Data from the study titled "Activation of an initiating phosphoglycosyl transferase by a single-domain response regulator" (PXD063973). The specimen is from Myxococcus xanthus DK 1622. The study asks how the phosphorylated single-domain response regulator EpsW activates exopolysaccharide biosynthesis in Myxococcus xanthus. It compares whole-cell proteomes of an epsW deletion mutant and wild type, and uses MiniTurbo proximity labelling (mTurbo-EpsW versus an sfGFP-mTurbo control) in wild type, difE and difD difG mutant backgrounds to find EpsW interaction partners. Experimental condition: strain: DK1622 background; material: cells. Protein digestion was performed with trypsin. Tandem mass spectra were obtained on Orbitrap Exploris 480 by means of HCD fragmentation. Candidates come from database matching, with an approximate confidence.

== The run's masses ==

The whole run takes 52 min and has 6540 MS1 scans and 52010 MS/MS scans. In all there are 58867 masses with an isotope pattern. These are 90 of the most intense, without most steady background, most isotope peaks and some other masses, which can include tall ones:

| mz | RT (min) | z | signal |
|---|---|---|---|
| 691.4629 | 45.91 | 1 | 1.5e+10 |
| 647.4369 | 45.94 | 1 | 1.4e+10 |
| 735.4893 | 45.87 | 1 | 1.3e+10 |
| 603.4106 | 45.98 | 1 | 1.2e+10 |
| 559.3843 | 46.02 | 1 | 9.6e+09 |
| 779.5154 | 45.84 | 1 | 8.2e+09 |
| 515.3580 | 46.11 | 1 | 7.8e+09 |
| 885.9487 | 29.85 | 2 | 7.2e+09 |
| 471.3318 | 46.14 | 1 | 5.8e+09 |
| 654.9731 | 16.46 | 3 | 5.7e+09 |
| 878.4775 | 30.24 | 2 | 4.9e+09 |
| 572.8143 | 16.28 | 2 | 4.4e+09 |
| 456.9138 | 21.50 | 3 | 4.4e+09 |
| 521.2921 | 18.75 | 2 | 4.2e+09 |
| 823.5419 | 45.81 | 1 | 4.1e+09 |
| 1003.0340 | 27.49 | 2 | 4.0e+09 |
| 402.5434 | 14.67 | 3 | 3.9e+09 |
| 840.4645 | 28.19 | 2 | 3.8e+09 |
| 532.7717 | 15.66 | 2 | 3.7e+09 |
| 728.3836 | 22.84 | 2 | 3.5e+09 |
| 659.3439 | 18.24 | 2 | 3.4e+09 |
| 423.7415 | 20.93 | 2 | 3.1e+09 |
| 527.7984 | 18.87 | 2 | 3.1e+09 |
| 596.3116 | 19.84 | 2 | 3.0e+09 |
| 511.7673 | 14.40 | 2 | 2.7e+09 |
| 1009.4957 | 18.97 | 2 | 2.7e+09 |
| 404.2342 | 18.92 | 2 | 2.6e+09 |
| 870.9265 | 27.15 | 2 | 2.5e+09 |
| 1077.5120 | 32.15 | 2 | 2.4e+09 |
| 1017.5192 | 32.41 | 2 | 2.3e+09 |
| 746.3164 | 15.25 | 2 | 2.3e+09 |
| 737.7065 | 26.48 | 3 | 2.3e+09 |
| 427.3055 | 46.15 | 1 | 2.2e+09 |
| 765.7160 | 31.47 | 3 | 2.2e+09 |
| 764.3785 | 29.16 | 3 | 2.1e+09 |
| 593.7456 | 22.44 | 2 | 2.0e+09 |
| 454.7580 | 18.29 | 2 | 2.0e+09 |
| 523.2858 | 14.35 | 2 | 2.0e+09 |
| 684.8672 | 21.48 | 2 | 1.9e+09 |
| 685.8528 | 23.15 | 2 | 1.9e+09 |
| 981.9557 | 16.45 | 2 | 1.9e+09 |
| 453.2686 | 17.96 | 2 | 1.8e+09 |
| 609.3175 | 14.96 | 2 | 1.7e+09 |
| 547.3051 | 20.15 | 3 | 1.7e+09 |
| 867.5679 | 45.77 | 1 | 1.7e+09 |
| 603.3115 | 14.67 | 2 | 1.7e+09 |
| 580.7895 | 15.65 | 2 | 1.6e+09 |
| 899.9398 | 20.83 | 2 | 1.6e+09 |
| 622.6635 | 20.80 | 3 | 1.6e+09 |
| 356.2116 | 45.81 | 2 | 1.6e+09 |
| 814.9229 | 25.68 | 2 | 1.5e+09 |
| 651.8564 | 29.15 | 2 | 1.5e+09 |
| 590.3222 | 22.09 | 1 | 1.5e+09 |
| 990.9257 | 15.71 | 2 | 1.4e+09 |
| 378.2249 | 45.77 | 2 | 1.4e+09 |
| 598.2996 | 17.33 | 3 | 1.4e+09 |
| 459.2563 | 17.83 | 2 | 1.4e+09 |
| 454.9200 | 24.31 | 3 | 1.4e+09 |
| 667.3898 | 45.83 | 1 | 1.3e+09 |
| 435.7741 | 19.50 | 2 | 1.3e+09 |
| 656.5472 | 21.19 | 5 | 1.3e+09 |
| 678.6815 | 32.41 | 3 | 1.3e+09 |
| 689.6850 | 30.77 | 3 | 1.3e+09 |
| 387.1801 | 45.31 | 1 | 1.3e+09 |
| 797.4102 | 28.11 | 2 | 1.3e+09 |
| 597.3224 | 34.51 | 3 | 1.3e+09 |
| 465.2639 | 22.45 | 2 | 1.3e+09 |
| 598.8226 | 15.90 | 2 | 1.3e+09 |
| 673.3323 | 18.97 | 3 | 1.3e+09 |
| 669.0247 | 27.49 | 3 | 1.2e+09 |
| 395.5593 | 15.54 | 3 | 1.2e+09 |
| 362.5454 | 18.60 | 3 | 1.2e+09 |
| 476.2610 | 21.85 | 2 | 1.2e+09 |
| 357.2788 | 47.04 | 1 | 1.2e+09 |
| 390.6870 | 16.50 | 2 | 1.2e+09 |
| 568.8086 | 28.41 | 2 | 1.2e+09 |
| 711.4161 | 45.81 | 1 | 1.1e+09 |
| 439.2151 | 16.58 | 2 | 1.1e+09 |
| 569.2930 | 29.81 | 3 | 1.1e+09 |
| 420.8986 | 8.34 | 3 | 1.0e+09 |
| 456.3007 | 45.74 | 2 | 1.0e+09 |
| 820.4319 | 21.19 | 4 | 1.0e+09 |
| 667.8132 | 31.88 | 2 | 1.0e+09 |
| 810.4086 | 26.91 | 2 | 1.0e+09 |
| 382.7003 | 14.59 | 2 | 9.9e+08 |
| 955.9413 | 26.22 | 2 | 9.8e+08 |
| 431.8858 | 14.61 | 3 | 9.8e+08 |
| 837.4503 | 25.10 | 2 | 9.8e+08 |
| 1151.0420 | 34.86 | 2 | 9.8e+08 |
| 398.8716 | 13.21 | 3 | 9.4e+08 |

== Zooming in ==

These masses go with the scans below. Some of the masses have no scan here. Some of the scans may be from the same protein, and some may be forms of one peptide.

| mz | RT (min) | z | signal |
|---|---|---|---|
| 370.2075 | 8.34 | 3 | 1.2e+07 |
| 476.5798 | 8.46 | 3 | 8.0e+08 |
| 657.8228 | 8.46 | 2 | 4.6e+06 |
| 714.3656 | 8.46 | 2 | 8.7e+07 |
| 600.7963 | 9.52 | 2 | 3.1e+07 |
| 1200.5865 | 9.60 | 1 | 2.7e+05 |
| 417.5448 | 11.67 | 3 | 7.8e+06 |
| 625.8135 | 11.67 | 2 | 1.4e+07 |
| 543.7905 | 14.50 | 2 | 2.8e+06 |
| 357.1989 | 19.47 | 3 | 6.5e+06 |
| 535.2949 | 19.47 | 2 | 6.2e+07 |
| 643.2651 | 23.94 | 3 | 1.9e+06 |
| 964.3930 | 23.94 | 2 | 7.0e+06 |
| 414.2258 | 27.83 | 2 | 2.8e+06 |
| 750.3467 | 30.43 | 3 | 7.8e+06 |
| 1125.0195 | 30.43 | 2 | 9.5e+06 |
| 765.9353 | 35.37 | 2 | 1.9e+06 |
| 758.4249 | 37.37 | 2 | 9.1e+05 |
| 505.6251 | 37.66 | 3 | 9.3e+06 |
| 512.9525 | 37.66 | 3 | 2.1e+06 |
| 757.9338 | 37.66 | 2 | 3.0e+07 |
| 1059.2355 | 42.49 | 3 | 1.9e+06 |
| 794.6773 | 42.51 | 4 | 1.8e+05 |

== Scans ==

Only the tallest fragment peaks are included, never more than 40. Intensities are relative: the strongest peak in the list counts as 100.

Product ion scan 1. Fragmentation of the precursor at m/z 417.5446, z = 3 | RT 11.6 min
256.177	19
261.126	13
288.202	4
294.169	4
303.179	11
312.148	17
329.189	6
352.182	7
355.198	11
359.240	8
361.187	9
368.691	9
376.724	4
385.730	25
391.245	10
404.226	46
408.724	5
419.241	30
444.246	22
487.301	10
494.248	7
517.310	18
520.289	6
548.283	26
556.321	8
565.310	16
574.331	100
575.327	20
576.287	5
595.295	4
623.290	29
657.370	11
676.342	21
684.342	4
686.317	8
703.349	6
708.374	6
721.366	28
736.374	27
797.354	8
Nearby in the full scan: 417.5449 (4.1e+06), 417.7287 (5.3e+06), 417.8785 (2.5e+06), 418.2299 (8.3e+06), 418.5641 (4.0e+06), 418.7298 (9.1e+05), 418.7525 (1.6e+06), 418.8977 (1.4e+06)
Annotation: 444.246 -> y4; 703.349 -> y6 +QM; 256.177 -> b2 +RV; 419.241 -> b3 +Y; 548.283 -> b4 +E; 676.342 -> b5 +Q; 355.198 -> y3-H2O; 686.317 -> y6-NH3; 391.245 -> a3; 520.289 -> a4
Sequence: RVYEQMAEPK (0.99)
Source protein: NADH-quinone oxidoreductase subunit B (nuoB, Q1D8S3)
Probably mixed in: RHAEELITAGR (3+, m/z 418.23): 294.169 -> b2; 303.179 -> y3; 404.226 -> y4; 494.248 -> b4; 517.310 -> y5; 623.290 -> b5; 736.374 -> b6

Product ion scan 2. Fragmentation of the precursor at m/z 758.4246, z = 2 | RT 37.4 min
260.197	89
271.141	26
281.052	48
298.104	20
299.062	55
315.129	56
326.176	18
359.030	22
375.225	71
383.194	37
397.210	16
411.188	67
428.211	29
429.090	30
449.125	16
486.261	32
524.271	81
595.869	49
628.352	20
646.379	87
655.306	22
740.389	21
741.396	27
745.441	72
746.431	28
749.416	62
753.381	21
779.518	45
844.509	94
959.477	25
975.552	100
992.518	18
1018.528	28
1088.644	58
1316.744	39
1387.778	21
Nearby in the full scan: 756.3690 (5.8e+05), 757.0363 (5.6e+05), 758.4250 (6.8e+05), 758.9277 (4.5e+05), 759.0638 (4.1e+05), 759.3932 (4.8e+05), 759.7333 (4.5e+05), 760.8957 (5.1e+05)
Annotation: 260.197 -> y2 +LK; 375.225 -> y3 +N[Deamidated]; 646.379 -> y6 +GTI; 745.441 -> y7 +V; 844.509 -> y8 +V; 975.552 -> y9 +M; 1088.644 -> y10 +L; 1316.744 -> y12 +DL; 1387.778 -> y13 +A; 315.129 -> b3 +QAD; 428.211 -> b4 +L; 298.104 -> b3-NH3; 411.188 -> b4-NH3; 524.271 -> b5-NH3; 655.306 -> b6-NH3; 749.416 -> p-H2O^2
Sequence: QADLLMVVGTIN[Deamidated]LK (0.99)
Source protein: NADH-quinone oxidoreductase subunit B (nuoB, Q1D8S3)

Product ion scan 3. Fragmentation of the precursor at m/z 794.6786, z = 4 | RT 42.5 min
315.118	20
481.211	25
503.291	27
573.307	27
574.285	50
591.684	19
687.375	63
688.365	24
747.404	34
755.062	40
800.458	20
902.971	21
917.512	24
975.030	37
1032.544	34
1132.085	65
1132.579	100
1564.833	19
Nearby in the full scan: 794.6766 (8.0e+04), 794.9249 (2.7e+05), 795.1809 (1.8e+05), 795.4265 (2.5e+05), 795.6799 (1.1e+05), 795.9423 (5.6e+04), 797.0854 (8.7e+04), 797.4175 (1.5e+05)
Annotation: 503.291 -> y4; 747.404 -> y6 +ML; 917.512 -> y8 +GL; 1032.544 -> y9 +D; 573.307 -> y10^2 +L; 975.030 -> y17^2; 1132.085 -> y20^2 +PGC[Carbamidomethyl]; 755.062 -> y20^3; 800.458 -> b7; 574.285 -> int PVDVY; 687.375 -> int PVDVYI; 1132.579 -> y20^2 isotope
Sequence: IIPVDVYIPGC[Carbamidomethyl]PPRPEQVLDGLMLLQDK (0.90)
Source protein: NADH-quinone oxidoreductase subunit B (nuoB, Q1D8S3)

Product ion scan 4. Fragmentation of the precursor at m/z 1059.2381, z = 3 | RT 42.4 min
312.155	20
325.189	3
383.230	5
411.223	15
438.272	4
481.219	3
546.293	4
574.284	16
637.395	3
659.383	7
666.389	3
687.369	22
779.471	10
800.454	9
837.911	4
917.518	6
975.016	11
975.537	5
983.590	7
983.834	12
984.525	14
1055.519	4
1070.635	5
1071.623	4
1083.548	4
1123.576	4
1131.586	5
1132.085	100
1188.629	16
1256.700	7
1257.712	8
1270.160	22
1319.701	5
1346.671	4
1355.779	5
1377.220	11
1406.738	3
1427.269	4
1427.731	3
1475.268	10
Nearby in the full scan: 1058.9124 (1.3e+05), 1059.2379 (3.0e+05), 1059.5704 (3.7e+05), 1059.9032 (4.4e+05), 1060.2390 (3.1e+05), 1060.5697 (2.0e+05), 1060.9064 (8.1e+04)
The same neutral mass as scan 3, at another charge and at about the same time. The peaks in common include that scan's b7, y8, y17^2 and y20^2.
Annotation: 917.518 -> y8; 975.016 -> y17^2; 1083.548 -> y19^2 +GC[Carbamidomethyl]; 1132.085 -> y20^2 +P; 1188.629 -> y21^2 +I; 1270.160 -> y22^2 +Y; 1319.701 -> y23^2 +V; 1377.220 -> y24^2 +D; 1475.268 -> y26^2 +PV; 637.395 -> b6; 800.454 -> b7 +Y; 1123.576 -> y20-NH3^2; 312.155 -> int PVD; 411.223 -> int PVDV; 687.369 -> int PVDVYI
Sequence: IIPVDVYIPGC[Carbamidomethyl]PPRPEQVLDGLMLLQDK (0.90)
Source protein: NADH-quinone oxidoreductase subunit B (nuoB, Q1D8S3)

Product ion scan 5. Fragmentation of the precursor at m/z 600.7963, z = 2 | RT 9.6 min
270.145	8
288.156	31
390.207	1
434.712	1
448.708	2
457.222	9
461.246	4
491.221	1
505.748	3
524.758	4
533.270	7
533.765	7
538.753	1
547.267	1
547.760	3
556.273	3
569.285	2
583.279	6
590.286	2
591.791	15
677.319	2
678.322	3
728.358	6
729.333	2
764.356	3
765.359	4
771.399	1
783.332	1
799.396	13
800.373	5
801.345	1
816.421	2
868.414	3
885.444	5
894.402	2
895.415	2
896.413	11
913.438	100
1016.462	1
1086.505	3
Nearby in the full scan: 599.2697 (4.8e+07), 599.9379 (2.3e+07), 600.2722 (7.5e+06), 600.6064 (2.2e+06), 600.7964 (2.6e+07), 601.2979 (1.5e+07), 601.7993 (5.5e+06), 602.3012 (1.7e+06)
Annotation: 288.156 -> y3 +PTA; 1016.462 -> y9; 728.358 -> b6; 799.396 -> b7 +A; 913.438 -> b8 +N; 457.222 -> b8^2; 505.748 -> b9^2 +P; 556.273 -> b10^2 +T; 270.145 -> y3-H2O; 896.413 -> b8-NH3; 448.708 -> b8-NH3^2; 547.267 -> b10-H2O^2; 547.760 -> b10-NH3^2; 771.399 -> a7; 885.444 -> a8; 591.791 -> p-H2O^2
Sequence: IAEREEANPTA (0.99)
Source protein: NADH-quinone oxidoreductase subunit B (nuoB, Q1D8S3)

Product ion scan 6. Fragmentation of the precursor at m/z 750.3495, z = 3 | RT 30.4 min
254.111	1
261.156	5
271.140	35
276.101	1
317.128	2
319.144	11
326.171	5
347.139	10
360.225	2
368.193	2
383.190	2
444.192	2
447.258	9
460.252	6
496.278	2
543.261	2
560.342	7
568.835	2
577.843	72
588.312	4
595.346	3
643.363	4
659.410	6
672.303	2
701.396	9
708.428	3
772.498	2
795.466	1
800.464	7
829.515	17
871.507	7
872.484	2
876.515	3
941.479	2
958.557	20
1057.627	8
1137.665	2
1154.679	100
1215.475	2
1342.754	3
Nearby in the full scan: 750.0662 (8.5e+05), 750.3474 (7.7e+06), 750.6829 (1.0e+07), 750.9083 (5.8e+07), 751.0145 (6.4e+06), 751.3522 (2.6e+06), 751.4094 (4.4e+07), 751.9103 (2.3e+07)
Annotation: 460.252 -> y4; 588.312 -> y5 +Q; 701.396 -> y6 +L; 800.464 -> y7 +V; 871.507 -> y8 +A; 317.128 -> b3 +GVC[Carbamidomethyl]; 1215.475 -> b12
Sequence: GVC[Carbamidomethyl]ASSGGFYDNYAVLQGIDR (0.90)
Source protein: NADH-quinone oxidoreductase subunit B (nuoB, Q1D8S3)

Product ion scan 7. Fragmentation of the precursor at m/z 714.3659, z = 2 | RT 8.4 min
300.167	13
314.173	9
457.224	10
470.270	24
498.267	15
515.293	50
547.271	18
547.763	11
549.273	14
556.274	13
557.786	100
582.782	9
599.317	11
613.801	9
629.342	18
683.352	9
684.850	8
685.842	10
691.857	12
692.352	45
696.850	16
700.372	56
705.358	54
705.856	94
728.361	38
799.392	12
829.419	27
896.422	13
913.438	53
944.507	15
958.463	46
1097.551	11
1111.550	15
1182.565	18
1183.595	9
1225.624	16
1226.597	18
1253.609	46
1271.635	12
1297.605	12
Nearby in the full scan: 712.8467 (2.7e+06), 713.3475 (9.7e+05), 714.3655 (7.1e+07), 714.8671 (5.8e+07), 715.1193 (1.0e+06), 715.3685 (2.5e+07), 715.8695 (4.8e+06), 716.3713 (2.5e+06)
Compared with scan 5, the neutral mass is about 227.14 Da heavier. The peaks in common include that scan's b6, b7, b8, b8^2 and b10^2. Moved by the same mass: scan 5's y3 to 515.293 (y5 here).
Annotation: 515.293 -> y5; 629.342 -> y6 +N; 700.372 -> y7 +A; 829.419 -> y8 +E; 958.463 -> y9 +E; 557.786 -> y10^2 +R; 314.173 -> b3 +IAE; 470.270 -> b4 +R; 599.317 -> b5 +E; 728.361 -> b6 +E; 799.392 -> b7 +A; 913.438 -> b8 +N; 457.224 -> b8^2; 1111.550 -> b10 +PT; 556.274 -> b10^2; 1182.565 -> b11 +A; 1253.609 -> b12 +A; 300.167 -> y3-NH3; 498.267 -> y5-NH3; 683.352 -> y7-NH3; 1097.551 -> y10-NH3; 549.273 -> y10-NH3^2; 1226.597 -> y11-NH3; 613.801 -> y11-NH3^2; 1297.605 -> y12-NH3; 896.422 -> b8-NH3; 547.271 -> b10-H2O^2; 547.763 -> b10-NH3^2; 582.782 -> b11-H2O^2; 1225.624 -> a12; 705.358 -> p-H2O^2; 705.856 -> p-NH3^2
Sequence: IAEREEANPTAAR (0.99)
Source protein: NADH-quinone oxidoreductase subunit B (nuoB, Q1D8S3)

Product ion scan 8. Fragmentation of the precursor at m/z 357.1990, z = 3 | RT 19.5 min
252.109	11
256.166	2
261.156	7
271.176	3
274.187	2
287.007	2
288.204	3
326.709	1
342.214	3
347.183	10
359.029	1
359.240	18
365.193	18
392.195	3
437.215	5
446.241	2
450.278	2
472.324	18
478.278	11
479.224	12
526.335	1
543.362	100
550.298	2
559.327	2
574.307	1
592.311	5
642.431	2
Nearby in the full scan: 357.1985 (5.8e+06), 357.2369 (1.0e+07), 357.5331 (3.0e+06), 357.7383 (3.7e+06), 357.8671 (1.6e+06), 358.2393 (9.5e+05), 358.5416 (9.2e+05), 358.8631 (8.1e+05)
Annotation: 261.156 -> y2 +NK; 392.195 -> y3 +M; 479.224 -> y4 +S; 592.311 -> y5 +L; 252.109 -> b2 +HN; 365.193 -> b3 +L; 478.278 -> b4 +L; 574.307 -> y5-H2O; 347.183 -> b3-H2O
Sequence: HNLLLSMNK (0.99)
Source protein: NADH-quinone oxidoreductase subunit B (nuoB, Q1D8S3)

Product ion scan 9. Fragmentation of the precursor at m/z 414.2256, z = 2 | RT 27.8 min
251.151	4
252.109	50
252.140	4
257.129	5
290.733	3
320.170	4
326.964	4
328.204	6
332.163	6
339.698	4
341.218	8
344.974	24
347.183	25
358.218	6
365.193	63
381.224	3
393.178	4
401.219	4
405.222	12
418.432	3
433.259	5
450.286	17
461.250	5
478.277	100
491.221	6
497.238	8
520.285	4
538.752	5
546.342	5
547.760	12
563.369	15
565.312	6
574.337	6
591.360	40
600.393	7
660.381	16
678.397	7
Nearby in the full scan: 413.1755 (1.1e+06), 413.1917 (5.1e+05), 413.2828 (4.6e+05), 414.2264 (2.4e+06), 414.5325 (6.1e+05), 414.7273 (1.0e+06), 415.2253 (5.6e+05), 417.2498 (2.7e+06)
Against scan 8, the neutral mass is about 242.14 Da lighter. The peaks in common include that scan's b2, b3 and b4.
Annotation: 252.109 -> b2 +HN; 365.193 -> b3 +L; 478.277 -> b4 +L; 591.360 -> b5 +L; 678.397 -> b6 +S; 339.698 -> b6^2; 332.163 -> y3-H2O; 347.183 -> b3-H2O; 461.250 -> b4-NH3; 574.337 -> b5-NH3; 660.381 -> b6-H2O; 450.286 -> a4; 563.369 -> a5; 405.222 -> p-H2O^2; 341.218 -> int NLL
Sequence: HNLLLSM (0.90)
Source protein: NADH-quinone oxidoreductase subunit B (nuoB, Q1D8S3)

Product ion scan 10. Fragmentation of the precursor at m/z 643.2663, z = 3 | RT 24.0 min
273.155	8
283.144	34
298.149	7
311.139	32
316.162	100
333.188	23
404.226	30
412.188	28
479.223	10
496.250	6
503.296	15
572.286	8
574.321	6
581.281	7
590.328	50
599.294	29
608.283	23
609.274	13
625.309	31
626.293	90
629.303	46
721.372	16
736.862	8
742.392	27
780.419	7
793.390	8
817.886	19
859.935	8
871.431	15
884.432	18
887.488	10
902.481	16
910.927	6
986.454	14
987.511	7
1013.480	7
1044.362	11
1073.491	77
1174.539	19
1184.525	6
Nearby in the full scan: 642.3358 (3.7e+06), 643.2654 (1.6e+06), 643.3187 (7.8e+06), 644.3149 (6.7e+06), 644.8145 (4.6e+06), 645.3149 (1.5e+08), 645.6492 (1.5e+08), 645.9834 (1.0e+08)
Annotation: 333.188 -> y3 +ASR; 404.226 -> y4 +A; 503.296 -> y5 +V; 590.328 -> y6 +S; 721.372 -> y7 +M; 884.432 -> y8 +Y; 1013.480 -> y9 +E; 1044.362 -> b9; 316.162 -> y3-NH3
Sequence: YATAC[Carbamidomethyl]C[Carbamidomethyl]GMEYMSVAASR (0.90)
Source protein: NADH-quinone oxidoreductase subunit B (nuoB, Q1D8S3)

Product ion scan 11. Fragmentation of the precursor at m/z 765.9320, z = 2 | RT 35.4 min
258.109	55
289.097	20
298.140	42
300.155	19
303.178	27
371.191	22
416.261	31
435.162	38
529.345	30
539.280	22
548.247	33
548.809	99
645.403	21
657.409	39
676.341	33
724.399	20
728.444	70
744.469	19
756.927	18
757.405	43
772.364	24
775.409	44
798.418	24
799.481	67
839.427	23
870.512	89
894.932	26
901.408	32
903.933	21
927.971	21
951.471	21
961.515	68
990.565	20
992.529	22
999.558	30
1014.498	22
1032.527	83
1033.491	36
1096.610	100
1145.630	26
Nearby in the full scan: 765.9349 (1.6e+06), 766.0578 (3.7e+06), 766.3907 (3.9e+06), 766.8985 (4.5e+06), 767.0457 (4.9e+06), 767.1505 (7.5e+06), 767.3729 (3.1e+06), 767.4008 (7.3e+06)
Annotation: 645.403 -> y6; 744.469 -> y7 +V; 990.565 -> y9 +M[Oxidation]V; 756.927 -> p-H2O^2; 757.405 -> p-NH3^2
Sequence: QADLLM[Oxidation]VVGTINLK (0.60); or something unlisted (0.40)
Source protein: NADH-quinone oxidoreductase subunit B (nuoB, Q1D8S3), if the peptide is right
Probably mixed in: DAALC[Carbamidomethyl]QLELGEPEAAAQLLQR (3+, m/z 766.06): 258.109 -> b3; 303.178 -> y2; 371.191 -> b4; 416.261 -> y3; 529.345 -> y4; 728.444 -> y6; 772.364 -> b7; 799.481 -> y7; 870.512 -> y8; 901.408 -> b8; 999.558 -> y9; 1014.498 -> b9; 1096.610 -> y10

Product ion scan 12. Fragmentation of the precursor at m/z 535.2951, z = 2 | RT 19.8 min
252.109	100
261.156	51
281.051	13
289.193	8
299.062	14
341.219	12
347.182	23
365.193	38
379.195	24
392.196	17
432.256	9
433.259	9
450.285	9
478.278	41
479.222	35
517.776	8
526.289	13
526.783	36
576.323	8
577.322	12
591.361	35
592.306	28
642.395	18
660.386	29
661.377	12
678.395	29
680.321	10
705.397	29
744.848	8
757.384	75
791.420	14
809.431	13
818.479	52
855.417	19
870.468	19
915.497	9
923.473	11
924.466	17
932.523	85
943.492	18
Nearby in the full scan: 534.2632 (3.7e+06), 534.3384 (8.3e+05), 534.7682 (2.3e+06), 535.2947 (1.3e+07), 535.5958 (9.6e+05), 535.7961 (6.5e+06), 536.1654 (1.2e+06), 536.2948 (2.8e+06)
The same neutral mass as scan 8, in a different charge state and at about the same time. Recurring here: that scan's b2, b3, b4, y2, y3 and y5.
Annotation: 261.156 -> y2 +NK; 392.196 -> y3 +M; 592.306 -> y5 +LS; 705.397 -> y6 +L; 818.479 -> y7 +L; 932.523 -> y8 +N; 252.109 -> b2 +HN; 365.193 -> b3 +L; 478.278 -> b4 +L; 591.361 -> b5 +L; 678.395 -> b6 +S; 809.431 -> b7 +M; 923.473 -> b8 +N; 915.497 -> y8-NH3; 347.182 -> b3-H2O; 660.386 -> b6-H2O; 791.420 -> b7-H2O; 450.285 -> a4; 526.289 -> p-H2O^2; 526.783 -> p-NH3^2; 341.219 -> int NLL
Sequence: HNLLLSMNK (0.99)
Source protein: NADH-quinone oxidoreductase subunit B (nuoB, Q1D8S3)

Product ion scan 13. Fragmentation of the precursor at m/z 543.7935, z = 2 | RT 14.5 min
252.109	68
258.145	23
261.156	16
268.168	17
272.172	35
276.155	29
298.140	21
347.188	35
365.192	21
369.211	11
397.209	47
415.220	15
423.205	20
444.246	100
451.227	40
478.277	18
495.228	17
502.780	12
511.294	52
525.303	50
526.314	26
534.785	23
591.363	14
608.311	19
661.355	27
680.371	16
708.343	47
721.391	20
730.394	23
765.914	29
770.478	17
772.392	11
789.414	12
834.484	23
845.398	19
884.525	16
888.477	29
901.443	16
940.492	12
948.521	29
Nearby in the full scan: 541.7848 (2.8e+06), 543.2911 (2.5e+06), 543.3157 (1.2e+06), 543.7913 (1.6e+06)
Annotation: 261.156 -> y2 +NK; 495.228 -> y4 +SM[Oxidation]; 608.311 -> y5 +L; 721.391 -> y6 +L; 834.484 -> y7 +L; 948.521 -> y8 +N; 252.109 -> b2 +HN; 365.192 -> b3 +L; 478.277 -> b4 +L; 591.363 -> b5 +L; 770.478 -> y7-CH4SO; 884.525 -> y8-CH4SO; 347.188 -> b3-H2O; 511.294 -> p-CH4SO^2; 534.785 -> p-NH3^2
Sequence: HNLLLSM[Oxidation]NK picked at isotope +1 (0.99)
Source protein: NADH-quinone oxidoreductase subunit B (nuoB, Q1D8S3)

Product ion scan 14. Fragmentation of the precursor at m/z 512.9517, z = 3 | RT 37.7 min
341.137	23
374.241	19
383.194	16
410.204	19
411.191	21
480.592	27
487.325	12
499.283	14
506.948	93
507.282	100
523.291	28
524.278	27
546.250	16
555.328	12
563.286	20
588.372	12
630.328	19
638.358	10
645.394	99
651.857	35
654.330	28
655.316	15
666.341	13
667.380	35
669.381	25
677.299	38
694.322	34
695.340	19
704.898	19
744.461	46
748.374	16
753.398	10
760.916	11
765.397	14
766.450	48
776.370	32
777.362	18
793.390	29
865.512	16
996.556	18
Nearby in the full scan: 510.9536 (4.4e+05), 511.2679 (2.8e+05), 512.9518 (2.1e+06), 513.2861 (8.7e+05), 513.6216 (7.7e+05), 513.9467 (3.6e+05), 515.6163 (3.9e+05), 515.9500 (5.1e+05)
Annotation: 374.241 -> y3 +NLK; 487.325 -> y4 +I; 588.372 -> y5 +T; 645.394 -> y6 +G; 744.461 -> y7 +V; 669.381 -> y12^2; 704.898 -> y13^2 +A; 563.286 -> b5; 694.322 -> b6 +M; 793.390 -> b7 +V; 546.250 -> b5-NH3; 677.299 -> b6-NH3; 776.370 -> b7-NH3; 765.397 -> a7; 506.948 -> p-H2O^3; 507.282 -> p-NH3^3
Sequence: QADLLMVVGTINLK and a sodium ion in place of a proton (+21.982 Da), position not fixed by the fragments (0.90)
Source protein: NADH-quinone oxidoreductase subunit B (nuoB, Q1D8S3)

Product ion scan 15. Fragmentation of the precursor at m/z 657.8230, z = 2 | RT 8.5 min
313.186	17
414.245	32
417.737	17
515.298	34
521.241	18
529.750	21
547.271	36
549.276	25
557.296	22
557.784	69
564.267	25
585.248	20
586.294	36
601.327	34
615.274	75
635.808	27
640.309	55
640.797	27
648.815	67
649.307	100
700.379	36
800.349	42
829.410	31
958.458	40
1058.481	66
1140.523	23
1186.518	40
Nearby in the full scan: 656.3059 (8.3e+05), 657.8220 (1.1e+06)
Relative to scan 7, the neutral mass is about 113.09 Da lighter. The two peak together, so the shorter may have broken off the longer in the ion source. The peaks in common include that scan's y5, y7, y8, y9 and y10^2. Moved by the same mass: that scan's b6 to 615.274 (b5 here), b8 to 800.349 (b7 here), b12 to 1140.523 (b11 here).
Annotation: 515.298 -> y5; 700.379 -> y7 +AN; 829.410 -> y8 +E; 958.458 -> y9 +E; 557.784 -> y10^2 +R; 615.274 -> b5; 800.349 -> b7 +AN; 1140.523 -> b11; 549.276 -> y10-NH3^2; 648.815 -> p-H2O^2; 649.307 -> p-NH3^2
Sequence: AEREEANPTAAR (0.99)
Source protein: NADH-quinone oxidoreductase subunit B (nuoB, Q1D8S3)

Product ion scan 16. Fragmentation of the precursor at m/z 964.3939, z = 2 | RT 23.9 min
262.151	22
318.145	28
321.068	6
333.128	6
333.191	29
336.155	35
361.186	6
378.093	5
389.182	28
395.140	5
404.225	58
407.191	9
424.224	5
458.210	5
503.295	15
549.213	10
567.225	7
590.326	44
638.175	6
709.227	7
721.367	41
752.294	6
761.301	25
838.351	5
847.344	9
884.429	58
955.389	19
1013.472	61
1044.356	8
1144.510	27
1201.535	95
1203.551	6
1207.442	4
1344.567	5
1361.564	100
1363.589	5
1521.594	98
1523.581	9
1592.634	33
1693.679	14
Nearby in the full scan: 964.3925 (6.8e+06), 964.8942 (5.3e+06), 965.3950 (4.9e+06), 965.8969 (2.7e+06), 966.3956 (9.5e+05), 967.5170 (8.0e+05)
The same neutral mass as scan 10, in a different charge state and at about the same time. Shared peaks include scan 10's b9, y3, y4, y5, y6, y7, y8 and y9.
Annotation: 262.151 -> y2 +SR; 333.191 -> y3 +A; 404.225 -> y4 +A; 503.295 -> y5 +V; 590.326 -> y6 +S; 721.367 -> y7 +M; 884.429 -> y8 +Y; 1013.472 -> y9 +E; 1144.510 -> y10 +M; 1201.535 -> y11 +G; 1361.564 -> y12 +C[Carbamidomethyl]; 1521.594 -> y13 +C[Carbamidomethyl]; 761.301 -> y13^2; 1592.634 -> y14 +A; 1693.679 -> y15 +T; 847.344 -> y15^2; 336.155 -> b3 +YAT; 407.191 -> b4 +A; 567.225 -> b5 +C[Carbamidomethyl]; 1044.356 -> b9; 752.294 -> y13-H2O^2; 318.145 -> b3-H2O; 389.182 -> b4-H2O; 549.213 -> b5-H2O; 955.389 -> p-H2O^2; 321.068 -> int C[Carbamidomethyl]C[Carbamidomethyl]; 378.093 -> int C[Carbamidomethyl]C[Carbamidomethyl]G
Sequence: YATAC[Carbamidomethyl]C[Carbamidomethyl]GMEYMSVAASR (0.99)
Source protein: NADH-quinone oxidoreductase subunit B (nuoB, Q1D8S3)

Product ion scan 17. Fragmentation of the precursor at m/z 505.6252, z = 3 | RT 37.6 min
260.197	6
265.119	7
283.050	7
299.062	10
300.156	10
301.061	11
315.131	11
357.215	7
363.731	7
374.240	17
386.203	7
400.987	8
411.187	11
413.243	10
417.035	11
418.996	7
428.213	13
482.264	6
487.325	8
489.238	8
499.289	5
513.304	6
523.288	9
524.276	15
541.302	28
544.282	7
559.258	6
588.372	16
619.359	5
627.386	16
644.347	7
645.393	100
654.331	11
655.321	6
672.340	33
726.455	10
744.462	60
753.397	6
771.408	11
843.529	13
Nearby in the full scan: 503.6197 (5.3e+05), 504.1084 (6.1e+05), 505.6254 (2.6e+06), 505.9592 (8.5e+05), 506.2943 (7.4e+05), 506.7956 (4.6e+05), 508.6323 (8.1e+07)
Compared with scan 2, this peptide measures about 0.98 Da lighter. Shared peaks include that scan's b3, b4 and y2. Moved by the same mass: scan 2's y3 to 374.240, y6 to 645.393, y7 to 744.462, y8 to 843.529.
Annotation: 260.197 -> y2 +LK; 374.240 -> y3 +N; 487.325 -> y4 +I; 588.372 -> y5 +T; 645.393 -> y6 +G; 744.462 -> y7 +V; 843.529 -> y8 +V; 315.131 -> b3 +QAD; 428.213 -> b4 +L; 541.302 -> b5 +L; 672.340 -> b6 +M; 771.408 -> b7 +V; 357.215 -> y3-NH3; 627.386 -> y6-H2O; 726.455 -> y7-H2O; 363.731 -> y7-H2O^2; 411.187 -> b4-NH3; 523.288 -> b5-H2O; 524.276 -> b5-NH3; 654.331 -> b6-H2O; 753.397 -> b7-H2O; 513.304 -> a5; 644.347 -> a6; 300.156 -> int ADL; 386.203 -> int GTIN; 413.243 -> int ADLL
Sequence: QADLLMVVGTINLK (0.99)
Source protein: NADH-quinone oxidoreductase subunit B (nuoB, Q1D8S3)

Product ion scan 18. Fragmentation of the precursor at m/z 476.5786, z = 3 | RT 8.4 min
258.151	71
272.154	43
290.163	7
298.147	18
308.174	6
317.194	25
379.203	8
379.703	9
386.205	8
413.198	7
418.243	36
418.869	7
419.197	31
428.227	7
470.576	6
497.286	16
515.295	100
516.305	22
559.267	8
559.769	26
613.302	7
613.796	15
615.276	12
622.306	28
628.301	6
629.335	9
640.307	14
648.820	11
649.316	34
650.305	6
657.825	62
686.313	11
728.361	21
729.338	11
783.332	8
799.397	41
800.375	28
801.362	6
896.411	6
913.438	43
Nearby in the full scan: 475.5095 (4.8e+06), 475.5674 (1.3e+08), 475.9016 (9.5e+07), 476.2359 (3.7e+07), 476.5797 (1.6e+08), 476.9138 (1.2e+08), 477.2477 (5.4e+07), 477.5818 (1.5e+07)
Same neutral mass as scan 7, at another charge and at about the same time. Shared peaks include that scan's b6, b7, b8, y5 and y6.
Annotation: 317.194 -> y3 +AAR; 418.243 -> y4 +T; 515.295 -> y5 +P; 258.151 -> y5^2; 629.335 -> y6 +N; 622.306 -> y11^2; 657.825 -> y12^2 +A; 728.361 -> b6; 799.397 -> b7 +A; 913.438 -> b8 +N; 497.286 -> y5-H2O; 613.302 -> y11-H2O^2; 613.796 -> y11-NH3^2; 648.820 -> y12-H2O^2; 649.316 -> y12-NH3^2; 896.411 -> b8-NH3; 470.576 -> p-H2O^3
Sequence: IAEREEANPTAAR (0.99)
Source protein: NADH-quinone oxidoreductase subunit B (nuoB, Q1D8S3)

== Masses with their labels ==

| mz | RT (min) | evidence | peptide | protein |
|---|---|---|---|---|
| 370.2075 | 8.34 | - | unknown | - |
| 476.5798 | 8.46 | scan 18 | IAEREEANPTAAR | nuoB |
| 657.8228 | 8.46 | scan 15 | AEREEANPTAAR | nuoB |
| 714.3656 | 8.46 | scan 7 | IAEREEANPTAAR | nuoB |
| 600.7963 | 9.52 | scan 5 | IAEREEANPTA | nuoB |
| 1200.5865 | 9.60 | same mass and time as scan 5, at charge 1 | IAEREEANPTA | nuoB |
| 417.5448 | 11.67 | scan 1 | RVYEQMAEPK | nuoB |
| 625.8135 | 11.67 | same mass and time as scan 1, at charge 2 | RVYEQMAEPK | nuoB |
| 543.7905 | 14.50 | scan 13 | HNLLLSM[Oxidation]NK picked at isotope +1 | nuoB |
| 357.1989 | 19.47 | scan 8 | HNLLLSMNK | nuoB |
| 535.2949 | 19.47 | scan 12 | HNLLLSMNK | nuoB |
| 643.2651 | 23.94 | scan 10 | YATAC[Carbamidomethyl]C[Carbamidomethyl]GMEYMSVAASR | nuoB |
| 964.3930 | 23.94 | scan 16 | YATAC[Carbamidomethyl]C[Carbamidomethyl]GMEYMSVAASR | nuoB |
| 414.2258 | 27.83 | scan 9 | HNLLLSM | nuoB |
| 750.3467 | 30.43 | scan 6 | GVC[Carbamidomethyl]ASSGGFYDNYAVLQGIDR | nuoB |
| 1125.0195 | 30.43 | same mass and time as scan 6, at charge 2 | GVC[Carbamidomethyl]ASSGGFYDNYAVLQGIDR | nuoB |
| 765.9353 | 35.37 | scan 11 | QADLLM[Oxidation]VVGTINLK (uncertain) | nuoB, if the peptide is right |
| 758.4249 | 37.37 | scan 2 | QADLLMVVGTIN[Deamidated]LK | nuoB |
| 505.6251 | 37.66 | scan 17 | QADLLMVVGTINLK | nuoB |
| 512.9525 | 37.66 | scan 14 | QADLLMVVGTINLK, carrying a sodium ion in place of a proton (+21.982 Da) at an undetermined site | nuoB |
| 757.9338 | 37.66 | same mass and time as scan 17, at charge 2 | QADLLMVVGTINLK | nuoB |
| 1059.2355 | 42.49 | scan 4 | IIPVDVYIPGC[Carbamidomethyl]PPRPEQVLDGLMLLQDK | nuoB |
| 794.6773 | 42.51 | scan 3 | IIPVDVYIPGC[Carbamidomethyl]PPRPEQVLDGLMLLQDK | nuoB |

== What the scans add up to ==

- Scans 1, 2, 3, 4, 5, 6, 7, 8, 9, 10, 12, 13, 14, 15, 16, 17 and 18: 10 peptides of NADH-quinone oxidoreductase subunit B (nuoB, Q1D8S3). These scans cover residues 42-58, 75-88, 95-104, 110-158 and 166-187 of its 187 residues. Scan 11 may belong here too.